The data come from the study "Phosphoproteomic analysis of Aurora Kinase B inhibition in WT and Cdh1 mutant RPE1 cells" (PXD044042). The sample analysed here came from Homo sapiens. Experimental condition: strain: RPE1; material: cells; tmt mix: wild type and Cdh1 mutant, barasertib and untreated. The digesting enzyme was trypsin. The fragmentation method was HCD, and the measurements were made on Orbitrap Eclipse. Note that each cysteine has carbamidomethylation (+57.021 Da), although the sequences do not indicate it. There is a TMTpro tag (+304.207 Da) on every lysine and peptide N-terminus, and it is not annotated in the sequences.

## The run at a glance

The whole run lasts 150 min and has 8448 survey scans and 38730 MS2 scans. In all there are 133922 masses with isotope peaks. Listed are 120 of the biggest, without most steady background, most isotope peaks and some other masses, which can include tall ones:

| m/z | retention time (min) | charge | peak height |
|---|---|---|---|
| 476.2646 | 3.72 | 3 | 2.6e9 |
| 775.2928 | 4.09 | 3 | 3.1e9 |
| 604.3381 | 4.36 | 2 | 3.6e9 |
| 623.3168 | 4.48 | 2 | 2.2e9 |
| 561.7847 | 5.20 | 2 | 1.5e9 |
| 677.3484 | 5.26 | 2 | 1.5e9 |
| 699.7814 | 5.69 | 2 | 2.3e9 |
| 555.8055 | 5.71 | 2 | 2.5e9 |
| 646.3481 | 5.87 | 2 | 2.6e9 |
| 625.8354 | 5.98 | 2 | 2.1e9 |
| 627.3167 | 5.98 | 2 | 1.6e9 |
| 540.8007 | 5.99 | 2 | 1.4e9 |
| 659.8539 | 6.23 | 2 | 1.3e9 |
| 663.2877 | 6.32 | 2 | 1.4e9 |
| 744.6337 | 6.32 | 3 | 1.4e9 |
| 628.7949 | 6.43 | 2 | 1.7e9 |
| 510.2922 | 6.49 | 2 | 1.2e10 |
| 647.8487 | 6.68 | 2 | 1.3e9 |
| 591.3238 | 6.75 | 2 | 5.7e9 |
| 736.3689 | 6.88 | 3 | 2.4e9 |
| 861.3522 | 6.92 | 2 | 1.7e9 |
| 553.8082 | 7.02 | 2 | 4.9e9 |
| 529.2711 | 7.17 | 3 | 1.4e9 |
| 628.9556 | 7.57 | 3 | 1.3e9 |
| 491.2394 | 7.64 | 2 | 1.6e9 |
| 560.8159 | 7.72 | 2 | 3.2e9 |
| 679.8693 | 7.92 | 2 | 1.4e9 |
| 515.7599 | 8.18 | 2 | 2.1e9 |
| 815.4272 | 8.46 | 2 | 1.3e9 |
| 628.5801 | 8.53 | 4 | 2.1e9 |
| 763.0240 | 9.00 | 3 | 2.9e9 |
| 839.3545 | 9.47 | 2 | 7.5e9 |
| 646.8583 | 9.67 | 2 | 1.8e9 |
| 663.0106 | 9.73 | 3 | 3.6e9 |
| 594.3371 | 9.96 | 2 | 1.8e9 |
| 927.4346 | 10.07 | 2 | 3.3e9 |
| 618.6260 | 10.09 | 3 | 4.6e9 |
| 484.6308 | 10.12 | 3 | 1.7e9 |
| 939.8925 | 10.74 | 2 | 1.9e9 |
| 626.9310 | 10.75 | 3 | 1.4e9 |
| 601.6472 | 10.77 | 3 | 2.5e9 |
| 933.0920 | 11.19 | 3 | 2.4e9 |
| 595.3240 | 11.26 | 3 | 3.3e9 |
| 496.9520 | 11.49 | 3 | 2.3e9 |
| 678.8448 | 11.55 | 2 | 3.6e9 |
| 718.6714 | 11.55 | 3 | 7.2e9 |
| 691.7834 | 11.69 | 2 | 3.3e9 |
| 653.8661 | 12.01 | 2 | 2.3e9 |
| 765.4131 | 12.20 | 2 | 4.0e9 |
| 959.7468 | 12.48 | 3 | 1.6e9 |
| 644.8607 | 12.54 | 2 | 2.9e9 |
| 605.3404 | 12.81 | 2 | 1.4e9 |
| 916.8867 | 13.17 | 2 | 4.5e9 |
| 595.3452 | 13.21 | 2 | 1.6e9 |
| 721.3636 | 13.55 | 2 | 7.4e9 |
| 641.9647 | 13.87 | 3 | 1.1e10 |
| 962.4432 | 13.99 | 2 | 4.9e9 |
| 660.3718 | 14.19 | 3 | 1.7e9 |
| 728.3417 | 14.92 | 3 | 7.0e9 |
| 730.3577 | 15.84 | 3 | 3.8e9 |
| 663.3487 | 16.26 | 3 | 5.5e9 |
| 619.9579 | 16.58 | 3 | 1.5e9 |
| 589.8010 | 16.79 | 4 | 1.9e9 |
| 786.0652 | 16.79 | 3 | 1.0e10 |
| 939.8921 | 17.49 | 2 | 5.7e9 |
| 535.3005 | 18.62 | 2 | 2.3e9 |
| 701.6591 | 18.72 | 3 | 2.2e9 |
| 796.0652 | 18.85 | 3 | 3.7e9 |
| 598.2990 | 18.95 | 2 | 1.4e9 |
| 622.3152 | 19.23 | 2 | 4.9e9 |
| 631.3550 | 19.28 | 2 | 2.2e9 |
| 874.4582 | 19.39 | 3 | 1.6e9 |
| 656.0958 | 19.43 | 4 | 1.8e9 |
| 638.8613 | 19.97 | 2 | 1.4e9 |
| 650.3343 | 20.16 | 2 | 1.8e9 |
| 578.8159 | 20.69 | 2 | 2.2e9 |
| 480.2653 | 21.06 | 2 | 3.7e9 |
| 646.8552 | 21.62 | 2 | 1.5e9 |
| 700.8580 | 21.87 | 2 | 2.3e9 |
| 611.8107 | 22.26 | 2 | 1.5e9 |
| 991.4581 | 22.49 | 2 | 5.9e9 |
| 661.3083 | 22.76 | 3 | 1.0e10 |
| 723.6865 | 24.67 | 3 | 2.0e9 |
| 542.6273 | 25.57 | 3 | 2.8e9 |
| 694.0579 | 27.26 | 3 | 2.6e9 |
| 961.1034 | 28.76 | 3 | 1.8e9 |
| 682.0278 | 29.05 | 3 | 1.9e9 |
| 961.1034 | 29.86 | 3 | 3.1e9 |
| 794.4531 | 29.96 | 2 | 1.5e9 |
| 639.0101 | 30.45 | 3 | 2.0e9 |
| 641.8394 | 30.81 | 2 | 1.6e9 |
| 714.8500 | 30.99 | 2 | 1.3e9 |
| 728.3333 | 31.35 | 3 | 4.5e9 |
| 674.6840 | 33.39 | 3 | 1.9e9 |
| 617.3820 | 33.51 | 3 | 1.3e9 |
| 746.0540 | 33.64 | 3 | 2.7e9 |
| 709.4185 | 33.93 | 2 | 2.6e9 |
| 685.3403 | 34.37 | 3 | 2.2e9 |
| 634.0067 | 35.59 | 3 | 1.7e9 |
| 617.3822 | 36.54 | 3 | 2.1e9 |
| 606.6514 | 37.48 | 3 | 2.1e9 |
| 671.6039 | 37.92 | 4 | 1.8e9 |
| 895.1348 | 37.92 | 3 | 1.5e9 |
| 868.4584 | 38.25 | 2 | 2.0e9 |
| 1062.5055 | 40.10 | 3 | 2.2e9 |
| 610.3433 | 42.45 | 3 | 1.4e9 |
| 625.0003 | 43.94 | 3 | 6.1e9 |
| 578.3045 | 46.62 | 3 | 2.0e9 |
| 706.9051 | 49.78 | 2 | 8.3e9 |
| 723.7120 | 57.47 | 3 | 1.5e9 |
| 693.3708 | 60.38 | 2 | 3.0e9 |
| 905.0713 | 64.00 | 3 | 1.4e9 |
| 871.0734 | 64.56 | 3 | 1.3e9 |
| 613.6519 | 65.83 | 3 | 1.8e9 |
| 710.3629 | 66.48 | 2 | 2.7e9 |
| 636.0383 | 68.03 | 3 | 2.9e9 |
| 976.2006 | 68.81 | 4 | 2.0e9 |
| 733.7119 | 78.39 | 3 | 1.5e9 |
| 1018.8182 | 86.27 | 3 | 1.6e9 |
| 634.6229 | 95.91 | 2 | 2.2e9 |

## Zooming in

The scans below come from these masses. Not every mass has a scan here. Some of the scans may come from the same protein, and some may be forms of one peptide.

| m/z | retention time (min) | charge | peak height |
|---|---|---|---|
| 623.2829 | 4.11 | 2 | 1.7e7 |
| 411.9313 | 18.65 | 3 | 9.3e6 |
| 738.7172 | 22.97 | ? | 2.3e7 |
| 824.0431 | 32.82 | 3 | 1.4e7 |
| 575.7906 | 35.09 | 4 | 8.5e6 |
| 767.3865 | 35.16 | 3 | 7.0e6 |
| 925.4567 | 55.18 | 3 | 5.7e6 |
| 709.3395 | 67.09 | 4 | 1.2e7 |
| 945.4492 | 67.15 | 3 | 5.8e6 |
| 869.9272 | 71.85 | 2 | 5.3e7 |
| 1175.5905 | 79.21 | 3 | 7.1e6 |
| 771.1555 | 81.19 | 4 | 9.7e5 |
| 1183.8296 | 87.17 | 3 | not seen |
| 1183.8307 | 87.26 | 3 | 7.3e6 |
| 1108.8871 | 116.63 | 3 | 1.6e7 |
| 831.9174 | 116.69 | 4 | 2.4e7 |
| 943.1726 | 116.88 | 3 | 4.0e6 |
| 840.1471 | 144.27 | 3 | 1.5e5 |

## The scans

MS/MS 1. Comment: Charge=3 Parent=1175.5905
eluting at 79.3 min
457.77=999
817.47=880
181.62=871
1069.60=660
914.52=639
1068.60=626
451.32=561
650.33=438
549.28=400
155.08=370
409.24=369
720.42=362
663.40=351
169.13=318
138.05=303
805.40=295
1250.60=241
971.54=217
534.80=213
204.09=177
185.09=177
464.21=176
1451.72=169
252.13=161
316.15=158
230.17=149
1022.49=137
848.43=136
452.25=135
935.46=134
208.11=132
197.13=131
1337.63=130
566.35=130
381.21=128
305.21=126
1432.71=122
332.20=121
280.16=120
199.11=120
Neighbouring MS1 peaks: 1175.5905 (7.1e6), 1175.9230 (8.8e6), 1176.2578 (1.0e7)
Top hit: EDTPTSSLDSLSS[+79.9663]PSPVTTAVPGPPGPDK, probability 0.45; EDTPTSSLDSLSSPS[+79.9663]PVTTAVPGPPGPDK, probability 0.35; EDTPTSSLDSLSSPSPVTT[+79.9663]AVPGPPGPDK, probability 0.05; EDTPTSSLDSLSSPSPVT[+79.9663]TAVPGPPGPDK, probability 0.05
Ion assignments, assuming the first:
155.08 internal PG
169.13 internal PV-28
185.09 internal PS
197.13 internal PV
199.11 internal TP
252.13 internal PGP
305.21 intact tag
316.15 internal SLD
332.20 y3^2
381.21 internal PSPV
409.24 y5^2
451.32 y1
457.77 y6^2
464.21 internal PPGPD
534.80 y8^2
549.28 b2
566.35 y2
650.33 b3
663.40 y3
720.42 y4
817.47 y5
848.43 b5
914.52 y6
935.46 b6
971.54 y7
1022.49 b7
1068.60 y8
1069.60 y8 13C
1250.60 b9
1337.63 b10
1432.71 b11-18

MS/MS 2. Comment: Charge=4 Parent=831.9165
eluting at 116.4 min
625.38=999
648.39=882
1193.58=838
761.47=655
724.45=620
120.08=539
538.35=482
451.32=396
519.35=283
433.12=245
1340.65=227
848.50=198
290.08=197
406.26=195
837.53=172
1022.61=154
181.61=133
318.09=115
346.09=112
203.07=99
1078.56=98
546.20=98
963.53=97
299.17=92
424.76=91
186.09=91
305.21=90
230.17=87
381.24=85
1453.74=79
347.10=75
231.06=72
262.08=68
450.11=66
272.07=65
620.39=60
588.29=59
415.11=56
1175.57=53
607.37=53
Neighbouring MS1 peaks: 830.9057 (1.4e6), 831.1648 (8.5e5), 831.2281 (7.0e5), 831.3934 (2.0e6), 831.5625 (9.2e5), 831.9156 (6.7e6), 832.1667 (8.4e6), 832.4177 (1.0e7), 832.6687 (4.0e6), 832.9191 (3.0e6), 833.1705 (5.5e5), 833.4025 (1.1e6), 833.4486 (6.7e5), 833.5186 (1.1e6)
Top hit: TIELSDDDFLGECECTLGQIVSSK, probability 0.99
Ion assignments:
120.08 imm. F
186.09 internal GQ
203.07 internal SD
231.06 internal DD
262.08 internal CT
272.07 internal EC-18
290.08 internal EC
299.17 internal LGQ
305.21 intact tag
318.09 internal SDD
346.09 internal DDD
347.10 internal GEC
406.26 b1
433.12 internal SDDD
450.11 internal CEC
451.32 y1
519.35 b2
538.35 y2
607.37 y3-18
620.39 a3
625.38 y3
648.39 b3
724.45 y4
761.47 b4
837.53 y5
848.50 b5
963.53 b6
1022.61 y7
1078.56 b7
1175.57 b8-18
1193.58 b8
1340.65 b9
1453.74 b10

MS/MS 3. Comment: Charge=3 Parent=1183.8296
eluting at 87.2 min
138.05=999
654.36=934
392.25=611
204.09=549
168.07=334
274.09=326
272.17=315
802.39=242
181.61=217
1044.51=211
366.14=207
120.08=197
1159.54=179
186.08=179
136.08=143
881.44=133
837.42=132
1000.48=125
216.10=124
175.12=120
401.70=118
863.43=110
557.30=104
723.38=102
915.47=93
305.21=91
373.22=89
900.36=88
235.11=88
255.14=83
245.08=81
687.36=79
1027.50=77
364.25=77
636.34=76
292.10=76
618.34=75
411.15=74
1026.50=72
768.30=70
Top hit: SPES[+79.9663]DLEDFSDETNTENLYGTS[+79.9663]PPSTPR, probability 0.98
Ion assignments:
120.08 imm. F
136.08 imm. Y
175.12 y1
216.10 internal TN
235.11 internal FS
245.08 internal ED
255.14 y2-17
272.17 y2
305.21 intact tag
364.25 a1
373.22 y3
392.25 b1
557.30 y5
618.34 b3
636.34 y6-18
654.36 y6
687.36 b4-98
723.38 y7-98
802.39 b5-98
881.44 y9-98
900.36 b5
915.47 b6-98
1044.51 b7-98
1159.54 b8-98

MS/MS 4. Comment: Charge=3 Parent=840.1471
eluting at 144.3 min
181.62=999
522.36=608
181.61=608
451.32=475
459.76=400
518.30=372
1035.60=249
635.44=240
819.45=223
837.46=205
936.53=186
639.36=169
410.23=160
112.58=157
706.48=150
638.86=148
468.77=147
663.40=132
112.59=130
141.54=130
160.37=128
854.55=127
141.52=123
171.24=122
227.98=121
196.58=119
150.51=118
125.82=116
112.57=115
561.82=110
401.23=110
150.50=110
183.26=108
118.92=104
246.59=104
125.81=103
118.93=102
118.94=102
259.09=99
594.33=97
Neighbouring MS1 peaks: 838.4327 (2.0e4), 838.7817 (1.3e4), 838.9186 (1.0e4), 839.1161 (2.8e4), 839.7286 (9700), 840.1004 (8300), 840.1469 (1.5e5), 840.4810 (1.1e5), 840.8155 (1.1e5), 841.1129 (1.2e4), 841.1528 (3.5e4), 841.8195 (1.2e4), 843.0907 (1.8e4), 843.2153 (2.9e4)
Top hit: ASTVSSVVSTAEEIFAIAK, probability 0.90
Ion assignments:
451.32 y1
522.36 y2
635.44 y3
663.40 b4
706.48 y4
819.45 b6-18
837.46 b6
936.53 b7
1035.60 b8

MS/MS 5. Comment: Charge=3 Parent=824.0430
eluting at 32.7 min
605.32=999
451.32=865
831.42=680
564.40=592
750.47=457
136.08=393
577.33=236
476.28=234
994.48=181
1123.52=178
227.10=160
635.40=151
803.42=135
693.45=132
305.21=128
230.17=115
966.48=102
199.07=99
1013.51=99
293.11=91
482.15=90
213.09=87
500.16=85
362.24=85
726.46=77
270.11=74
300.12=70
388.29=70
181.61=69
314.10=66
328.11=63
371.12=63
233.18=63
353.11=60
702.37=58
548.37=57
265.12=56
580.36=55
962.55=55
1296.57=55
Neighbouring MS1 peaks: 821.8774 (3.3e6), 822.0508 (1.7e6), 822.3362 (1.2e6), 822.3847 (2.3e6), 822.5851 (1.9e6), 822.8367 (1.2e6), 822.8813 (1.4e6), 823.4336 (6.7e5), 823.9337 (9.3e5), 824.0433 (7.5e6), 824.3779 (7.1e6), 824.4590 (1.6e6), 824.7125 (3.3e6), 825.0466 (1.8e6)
Top hit: GNEPEYEGDDT[+79.9663]EGELK, probability 0.99
Ion assignments:
136.08 imm. Y
227.10 internal EP
265.12 internal EY-28
293.11 internal EY
305.21 intact tag
362.24 b1
451.32 y1
476.28 b2
564.40 y2
577.33 a3
605.32 b3
693.45 y3
702.37 b4
750.47 y4
803.42 a5
831.42 b5
962.55 y6-98
966.48 a6
994.48 b6
1123.52 b7

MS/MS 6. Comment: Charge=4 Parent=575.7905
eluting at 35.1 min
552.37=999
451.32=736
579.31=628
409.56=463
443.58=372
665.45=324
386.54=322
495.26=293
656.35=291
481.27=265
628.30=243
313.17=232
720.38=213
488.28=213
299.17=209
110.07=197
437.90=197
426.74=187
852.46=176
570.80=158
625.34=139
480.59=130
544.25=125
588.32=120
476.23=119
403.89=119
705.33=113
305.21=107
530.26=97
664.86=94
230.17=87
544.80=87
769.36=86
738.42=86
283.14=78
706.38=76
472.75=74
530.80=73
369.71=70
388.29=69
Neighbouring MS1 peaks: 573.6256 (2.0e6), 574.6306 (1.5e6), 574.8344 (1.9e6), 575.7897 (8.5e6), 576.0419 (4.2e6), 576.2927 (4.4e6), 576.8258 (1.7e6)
Top hit: S[+79.9663]NHLNHVS[+79.9663]PGQLTK, probability 0.99
Ion assignments:
110.07 imm. H
283.14 internal PGQ
305.21 intact tag
313.17 b3-98^2
369.71 b4-98^2
426.74 b5-98^2
451.32 y1
488.28 b2-98
495.26 b6-98^2
544.25 b6^2
544.80 b7-98^2
552.37 y2
625.34 b3-98
628.30 b8-98^2
665.45 y3
705.33 b10-98^2
738.42 b4-98
769.36 b11-98^2
852.46 b5-98

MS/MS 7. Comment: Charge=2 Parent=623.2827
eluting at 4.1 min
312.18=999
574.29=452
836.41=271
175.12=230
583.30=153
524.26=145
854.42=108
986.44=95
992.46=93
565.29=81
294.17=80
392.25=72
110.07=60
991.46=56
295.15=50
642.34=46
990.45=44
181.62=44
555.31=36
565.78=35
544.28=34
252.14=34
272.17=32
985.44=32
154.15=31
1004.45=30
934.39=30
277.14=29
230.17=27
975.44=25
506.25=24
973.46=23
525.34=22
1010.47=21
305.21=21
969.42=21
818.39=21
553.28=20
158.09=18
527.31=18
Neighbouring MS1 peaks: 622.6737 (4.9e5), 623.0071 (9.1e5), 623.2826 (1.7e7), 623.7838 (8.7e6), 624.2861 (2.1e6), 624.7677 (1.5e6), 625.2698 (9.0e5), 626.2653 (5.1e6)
Top hit: SYS[+79.9663]PDHR, probability 0.99
Ion assignments:
110.07 imm. H
158.09 y1-17
175.12 y1
294.17 y2-18
295.15 y2-17
305.21 intact tag
312.18 y2
392.25 b1
506.25 y4-18
524.26 y4
527.31 a2
555.31 b2
574.29 precursor-98^2
836.41 b5-98
934.39 b5
973.46 b6-98

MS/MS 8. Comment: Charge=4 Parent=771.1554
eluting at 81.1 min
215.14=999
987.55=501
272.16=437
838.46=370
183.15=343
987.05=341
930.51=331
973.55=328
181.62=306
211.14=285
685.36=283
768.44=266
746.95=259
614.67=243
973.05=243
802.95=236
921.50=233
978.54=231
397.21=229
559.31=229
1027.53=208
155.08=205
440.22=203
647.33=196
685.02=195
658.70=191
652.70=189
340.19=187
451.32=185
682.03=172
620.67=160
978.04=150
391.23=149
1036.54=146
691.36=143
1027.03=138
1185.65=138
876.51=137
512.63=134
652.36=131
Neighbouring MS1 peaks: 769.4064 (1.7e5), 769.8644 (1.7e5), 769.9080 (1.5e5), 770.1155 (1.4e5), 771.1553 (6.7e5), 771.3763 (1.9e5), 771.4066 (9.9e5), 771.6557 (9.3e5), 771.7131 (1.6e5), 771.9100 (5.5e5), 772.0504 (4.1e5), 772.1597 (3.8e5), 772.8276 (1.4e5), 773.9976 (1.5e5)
Top hit: KEERPTADS[+79.9663]APSLPLEGITEGPV, probability 0.85; anything else, probability 0.15
Ion assignments:
215.14 y2
272.16 y3
340.19 internal PLE
397.21 internal PLEG
512.63 b8^3
768.44 b8^2
802.95 b9-98^2
838.46 b10-98^2
930.51 b12-98^2
987.05 b13-98^2
987.55 b13-98^2 13C
1027.03 b13-18^2
1027.53 b13-17^2

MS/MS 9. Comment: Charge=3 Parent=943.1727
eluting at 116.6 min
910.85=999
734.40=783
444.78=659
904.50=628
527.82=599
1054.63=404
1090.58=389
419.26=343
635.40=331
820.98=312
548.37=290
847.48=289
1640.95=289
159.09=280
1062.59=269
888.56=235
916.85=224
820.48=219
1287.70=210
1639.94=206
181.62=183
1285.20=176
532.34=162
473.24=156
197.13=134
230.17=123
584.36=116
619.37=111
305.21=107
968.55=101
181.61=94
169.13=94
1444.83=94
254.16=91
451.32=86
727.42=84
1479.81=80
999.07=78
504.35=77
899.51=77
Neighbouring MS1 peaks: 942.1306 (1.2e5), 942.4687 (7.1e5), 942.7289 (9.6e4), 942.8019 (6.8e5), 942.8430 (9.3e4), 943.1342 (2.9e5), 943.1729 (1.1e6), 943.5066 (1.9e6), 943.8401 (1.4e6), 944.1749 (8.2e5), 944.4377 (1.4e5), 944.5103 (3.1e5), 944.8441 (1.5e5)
Top hit: NLSDIGWPVFEIPS[+79.9663]PRPSK, probability 0.98
Ion assignments:
159.09 imm. W
169.13 internal PV-28
197.13 internal PV
254.16 internal PR
305.21 intact tag
419.26 b1
444.78 y5^2
451.32 y1
473.24 internal PVFE
504.35 a2
527.82 y7-98^2
532.34 b2
584.36 y8-98^2
619.37 b3
635.40 y3
734.40 b4
820.48 y12-98^2
820.98 y12-98^2 13C
847.48 b5
888.56 y5
904.50 b6
1054.63 y7-98
1062.59 a7
1090.58 b7
1639.94 y12-98
1640.95 y12-98 13C

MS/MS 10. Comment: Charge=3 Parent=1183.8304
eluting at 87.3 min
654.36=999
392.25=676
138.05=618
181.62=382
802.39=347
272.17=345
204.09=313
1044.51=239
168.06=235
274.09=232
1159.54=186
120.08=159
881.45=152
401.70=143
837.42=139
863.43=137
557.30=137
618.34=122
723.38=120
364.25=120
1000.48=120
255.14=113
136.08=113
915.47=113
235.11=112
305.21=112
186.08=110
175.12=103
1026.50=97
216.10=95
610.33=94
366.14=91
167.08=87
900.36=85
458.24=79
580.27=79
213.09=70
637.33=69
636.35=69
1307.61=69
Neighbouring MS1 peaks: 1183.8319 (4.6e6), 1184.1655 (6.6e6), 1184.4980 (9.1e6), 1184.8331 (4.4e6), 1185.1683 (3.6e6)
The same precursor as scan 3 and at about the same time. Recurring here: scan 3's b1, b3, b5, y1, y2, y5 and y6.
Top hit: SPES[+79.9663]DLEDFSDETNTENLYGTS[+79.9663]PPSTPR, probability 0.90
Ion assignments:
120.08 imm. F
136.08 imm. Y
175.12 y1
216.10 internal TN
235.11 internal FS
255.14 y2-17
272.17 y2
305.21 intact tag
364.25 a1
392.25 b1
557.30 y5
618.34 b3
636.35 y6-18
637.33 y6-17
654.36 y6
723.38 y7-98
802.39 b5-98
881.45 y9-98
900.36 b5
915.47 b6-98
1044.51 b7-98
1159.54 b8-98

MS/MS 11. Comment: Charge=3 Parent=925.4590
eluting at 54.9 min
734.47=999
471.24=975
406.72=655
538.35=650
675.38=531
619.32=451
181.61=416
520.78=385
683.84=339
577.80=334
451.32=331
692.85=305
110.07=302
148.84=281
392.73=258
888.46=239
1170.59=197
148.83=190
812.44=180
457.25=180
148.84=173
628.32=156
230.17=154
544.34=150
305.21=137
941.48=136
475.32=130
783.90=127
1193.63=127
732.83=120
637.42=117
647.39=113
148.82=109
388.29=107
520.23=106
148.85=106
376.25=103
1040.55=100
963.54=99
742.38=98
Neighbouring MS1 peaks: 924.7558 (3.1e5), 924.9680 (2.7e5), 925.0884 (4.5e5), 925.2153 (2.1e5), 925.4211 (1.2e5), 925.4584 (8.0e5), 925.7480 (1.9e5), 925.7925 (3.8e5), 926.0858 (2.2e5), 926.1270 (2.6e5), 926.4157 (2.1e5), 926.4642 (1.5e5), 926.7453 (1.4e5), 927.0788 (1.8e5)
Top hit: AVS[+79.9663]MHEVNTEVTENDPVSK, probability 0.99
Ion assignments:
110.07 imm. H
305.21 intact tag
376.25 b1
406.72 b5-98^2
451.32 y1
471.24 b6-98^2
475.32 b2
520.23 b6^2
520.78 b7-98^2
538.35 y2
544.34 b3-98
577.80 b8-98^2
628.32 b9-98^2
637.42 y3
675.38 b4-98
692.85 b10-98^2
732.83 b10-18^2
734.47 y4
742.38 b11-98^2
812.44 b5-98
941.48 b6-98
963.54 y6
1040.55 b7-98
1193.63 y8

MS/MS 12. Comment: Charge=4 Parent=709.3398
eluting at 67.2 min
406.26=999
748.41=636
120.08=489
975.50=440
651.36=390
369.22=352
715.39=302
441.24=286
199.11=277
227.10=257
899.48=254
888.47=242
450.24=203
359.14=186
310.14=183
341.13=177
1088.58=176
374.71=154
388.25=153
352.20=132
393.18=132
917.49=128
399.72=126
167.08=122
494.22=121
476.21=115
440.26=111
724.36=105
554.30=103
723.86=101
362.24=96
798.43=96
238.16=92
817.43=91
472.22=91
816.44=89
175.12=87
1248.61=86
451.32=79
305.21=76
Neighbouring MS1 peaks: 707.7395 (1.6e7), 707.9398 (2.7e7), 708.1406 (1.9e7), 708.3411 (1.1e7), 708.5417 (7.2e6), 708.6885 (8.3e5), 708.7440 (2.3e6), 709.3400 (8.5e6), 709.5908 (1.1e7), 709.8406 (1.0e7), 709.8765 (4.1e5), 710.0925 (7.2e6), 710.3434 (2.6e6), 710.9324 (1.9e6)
Top hit: TPPDTTFPEPTCLSAS[+79.9663]PPNAPPR, probability 0.99
Ion assignments:
120.08 imm. F
175.12 y1
199.11 internal PT
227.10 internal PE
305.21 intact tag
310.14 internal PPD
341.13 internal PTC-18
352.20 y3-17
359.14 internal PTC
369.22 y3
374.71 y7^2
406.26 b1
440.26 y4
472.22 internal PTCL
554.30 y5
651.36 y6
715.39 b4
723.86 y14-98^2
724.36 y14-98^2 13C
748.41 y7
798.43 b5-18
816.44 b5
817.43 y8-98
888.47 y9-98
899.48 b6-18
917.49 b6
975.50 y10-98
1088.58 y11-98
1248.61 y12-98

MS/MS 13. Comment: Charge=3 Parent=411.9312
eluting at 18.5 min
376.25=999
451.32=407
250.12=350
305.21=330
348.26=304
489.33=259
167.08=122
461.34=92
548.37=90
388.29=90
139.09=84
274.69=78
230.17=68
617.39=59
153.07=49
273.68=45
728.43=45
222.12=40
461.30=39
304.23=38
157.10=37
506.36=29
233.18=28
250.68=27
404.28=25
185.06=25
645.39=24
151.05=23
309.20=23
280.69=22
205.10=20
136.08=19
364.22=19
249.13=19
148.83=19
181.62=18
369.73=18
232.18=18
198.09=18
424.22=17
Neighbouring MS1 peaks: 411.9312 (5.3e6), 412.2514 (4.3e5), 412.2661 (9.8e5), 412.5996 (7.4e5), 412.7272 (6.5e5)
Top hit: unidentified

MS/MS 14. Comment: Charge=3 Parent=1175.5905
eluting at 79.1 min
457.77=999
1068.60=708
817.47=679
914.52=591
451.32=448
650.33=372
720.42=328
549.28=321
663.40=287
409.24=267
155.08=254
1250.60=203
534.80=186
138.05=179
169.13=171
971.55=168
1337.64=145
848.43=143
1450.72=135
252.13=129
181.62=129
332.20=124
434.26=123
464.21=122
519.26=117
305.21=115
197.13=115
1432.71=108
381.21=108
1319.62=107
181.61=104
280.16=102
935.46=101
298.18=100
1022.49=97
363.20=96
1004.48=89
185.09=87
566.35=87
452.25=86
Top hit: EDTPTSSLDSLSS[+79.9663]PSPVTTAVPGPPGPDK, probability 0.45; EDTPTSSLDSLSSPS[+79.9663]PVTTAVPGPPGPDK, probability 0.35; EDTPTSSLDSLSSPSPVTT[+79.9663]AVPGPPGPDK, probability 0.05; EDTPTSSLDSLS[+79.9663]SPSPVTTAVPGPPGPDK, probability 0.05
Ion assignments, assuming the first:
155.08 internal PG
169.13 internal PV-28
185.09 internal PS
197.13 internal PV
252.13 internal PGP
280.16 internal PVT-18
298.18 internal PVT
305.21 intact tag
332.20 y3^2
381.21 internal PSPV
409.24 y5^2
434.26 b1
451.32 y1
457.77 y6^2
464.21 internal PPGPD
534.80 y8^2
549.28 b2
566.35 y2
650.33 b3
663.40 y3
720.42 y4
817.47 y5
848.43 b5
914.52 y6
935.46 b6
971.55 y7
1004.48 b7-18
1022.49 b7
1068.60 y8
1250.60 b9
1319.62 b10-18
1337.64 b10
1432.71 b11-18
1450.72 b11

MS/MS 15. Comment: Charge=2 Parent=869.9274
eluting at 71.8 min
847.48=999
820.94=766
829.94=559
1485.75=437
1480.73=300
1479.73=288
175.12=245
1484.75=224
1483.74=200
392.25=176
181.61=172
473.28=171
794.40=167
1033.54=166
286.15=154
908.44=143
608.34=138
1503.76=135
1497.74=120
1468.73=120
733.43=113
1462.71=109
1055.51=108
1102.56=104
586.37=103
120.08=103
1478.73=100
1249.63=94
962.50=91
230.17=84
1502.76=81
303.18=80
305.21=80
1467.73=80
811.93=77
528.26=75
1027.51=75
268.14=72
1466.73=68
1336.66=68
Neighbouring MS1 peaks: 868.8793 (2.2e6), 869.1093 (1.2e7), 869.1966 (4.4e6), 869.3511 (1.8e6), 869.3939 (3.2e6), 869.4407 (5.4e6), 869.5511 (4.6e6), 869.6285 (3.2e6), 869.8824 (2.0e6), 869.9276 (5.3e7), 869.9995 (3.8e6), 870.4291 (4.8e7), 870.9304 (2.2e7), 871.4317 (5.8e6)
Top hit: SFS[+79.9663]ADNFIGIQR, probability 0.99
Ion assignments:
120.08 imm. F
175.12 y1
286.15 y2-17
303.18 y2
305.21 intact tag
392.25 b1
473.28 y4
586.37 y5
608.34 b3-98
733.43 y6
794.40 b5-98
820.94 precursor-98^2
847.48 y7
908.44 b6-98
962.50 y8
1033.54 y9
1055.51 b7-98
1102.56 y10-98
1249.63 y11-98

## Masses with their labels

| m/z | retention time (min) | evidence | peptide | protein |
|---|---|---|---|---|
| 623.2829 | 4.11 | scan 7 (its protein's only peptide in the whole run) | SYS[+79.9663]PDHR | ELOA (rests on one peptide) |
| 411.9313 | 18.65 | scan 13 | unlabelled | - |
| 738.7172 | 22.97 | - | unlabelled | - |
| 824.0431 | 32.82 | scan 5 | GNEPEYEGDDT[+79.9663]EGELK | MAP3K4 |
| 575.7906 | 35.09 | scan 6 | S[+79.9663]NHLNHVS[+79.9663]PGQLTK | CCNYL1 |
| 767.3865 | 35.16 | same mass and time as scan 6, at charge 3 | S[+79.9663]NHLNHVS[+79.9663]PGQLTK | CCNYL1 |
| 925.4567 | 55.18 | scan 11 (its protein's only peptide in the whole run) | AVS[+79.9663]MHEVNTEVTENDPVSK | SLC8A1 (rests on one peptide) |
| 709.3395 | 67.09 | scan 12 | TPPDTTFPEPTCLSAS[+79.9663]PPNAPPR | ARHGAP10 |
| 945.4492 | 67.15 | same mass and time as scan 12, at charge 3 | TPPDTTFPEPTCLSAS[+79.9663]PPNAPPR | ARHGAP10 |
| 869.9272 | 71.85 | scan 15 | SFS[+79.9663]ADNFIGIQR | CCNYL1 |
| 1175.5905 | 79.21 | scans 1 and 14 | EDTPTSSLDSLSS[+79.9663]PSPVTTAVPGPPGPDK (site uncertain) | ARHGAP10 |
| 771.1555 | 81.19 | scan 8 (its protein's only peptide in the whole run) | KEERPTADS[+79.9663]APSLPLEGITEGPV | PLPP4 (rests on one peptide) |
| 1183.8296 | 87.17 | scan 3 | SPES[+79.9663]DLEDFSDETNTENLYGTS[+79.9663]PPSTPR | MAP3K4 |
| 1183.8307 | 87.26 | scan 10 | SPES[+79.9663]DLEDFSDETNTENLYGTS[+79.9663]PPSTPR | MAP3K4 |
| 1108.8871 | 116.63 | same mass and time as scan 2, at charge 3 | TIELSDDDFLGECECTLGQIVSSK | CPNE3 |
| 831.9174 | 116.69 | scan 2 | TIELSDDDFLGECECTLGQIVSSK | CPNE3 |
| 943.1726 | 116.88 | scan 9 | NLSDIGWPVFEIPS[+79.9663]PRPSK | MAP3K4 |
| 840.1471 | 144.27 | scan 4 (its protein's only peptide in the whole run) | ASTVSSVVSTAEEIFAIAK | POLK (rests on one peptide) |

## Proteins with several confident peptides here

- Scans 1, 12 and 14: 2 peptides of Rho GTPase-activating protein 10 (ARHGAP10, A1A4S6). These scans cover residues 576-598 and 631-659 of its 786 residues.
- Scans 3, 5, 9 and 10: 3 peptides of Mitogen-activated protein kinase kinase kinase 4 (MAP3K4, Q9Y6R4). These scans cover residues 63-90 and 418-452 of its 1608 residues.
- Scans 6 and 15: 2 peptides of Cyclin-Y-like protein 1 (CCNYL1, Q8N7R7). These scans cover residues 105-118 and 342-353 of its 359 residues.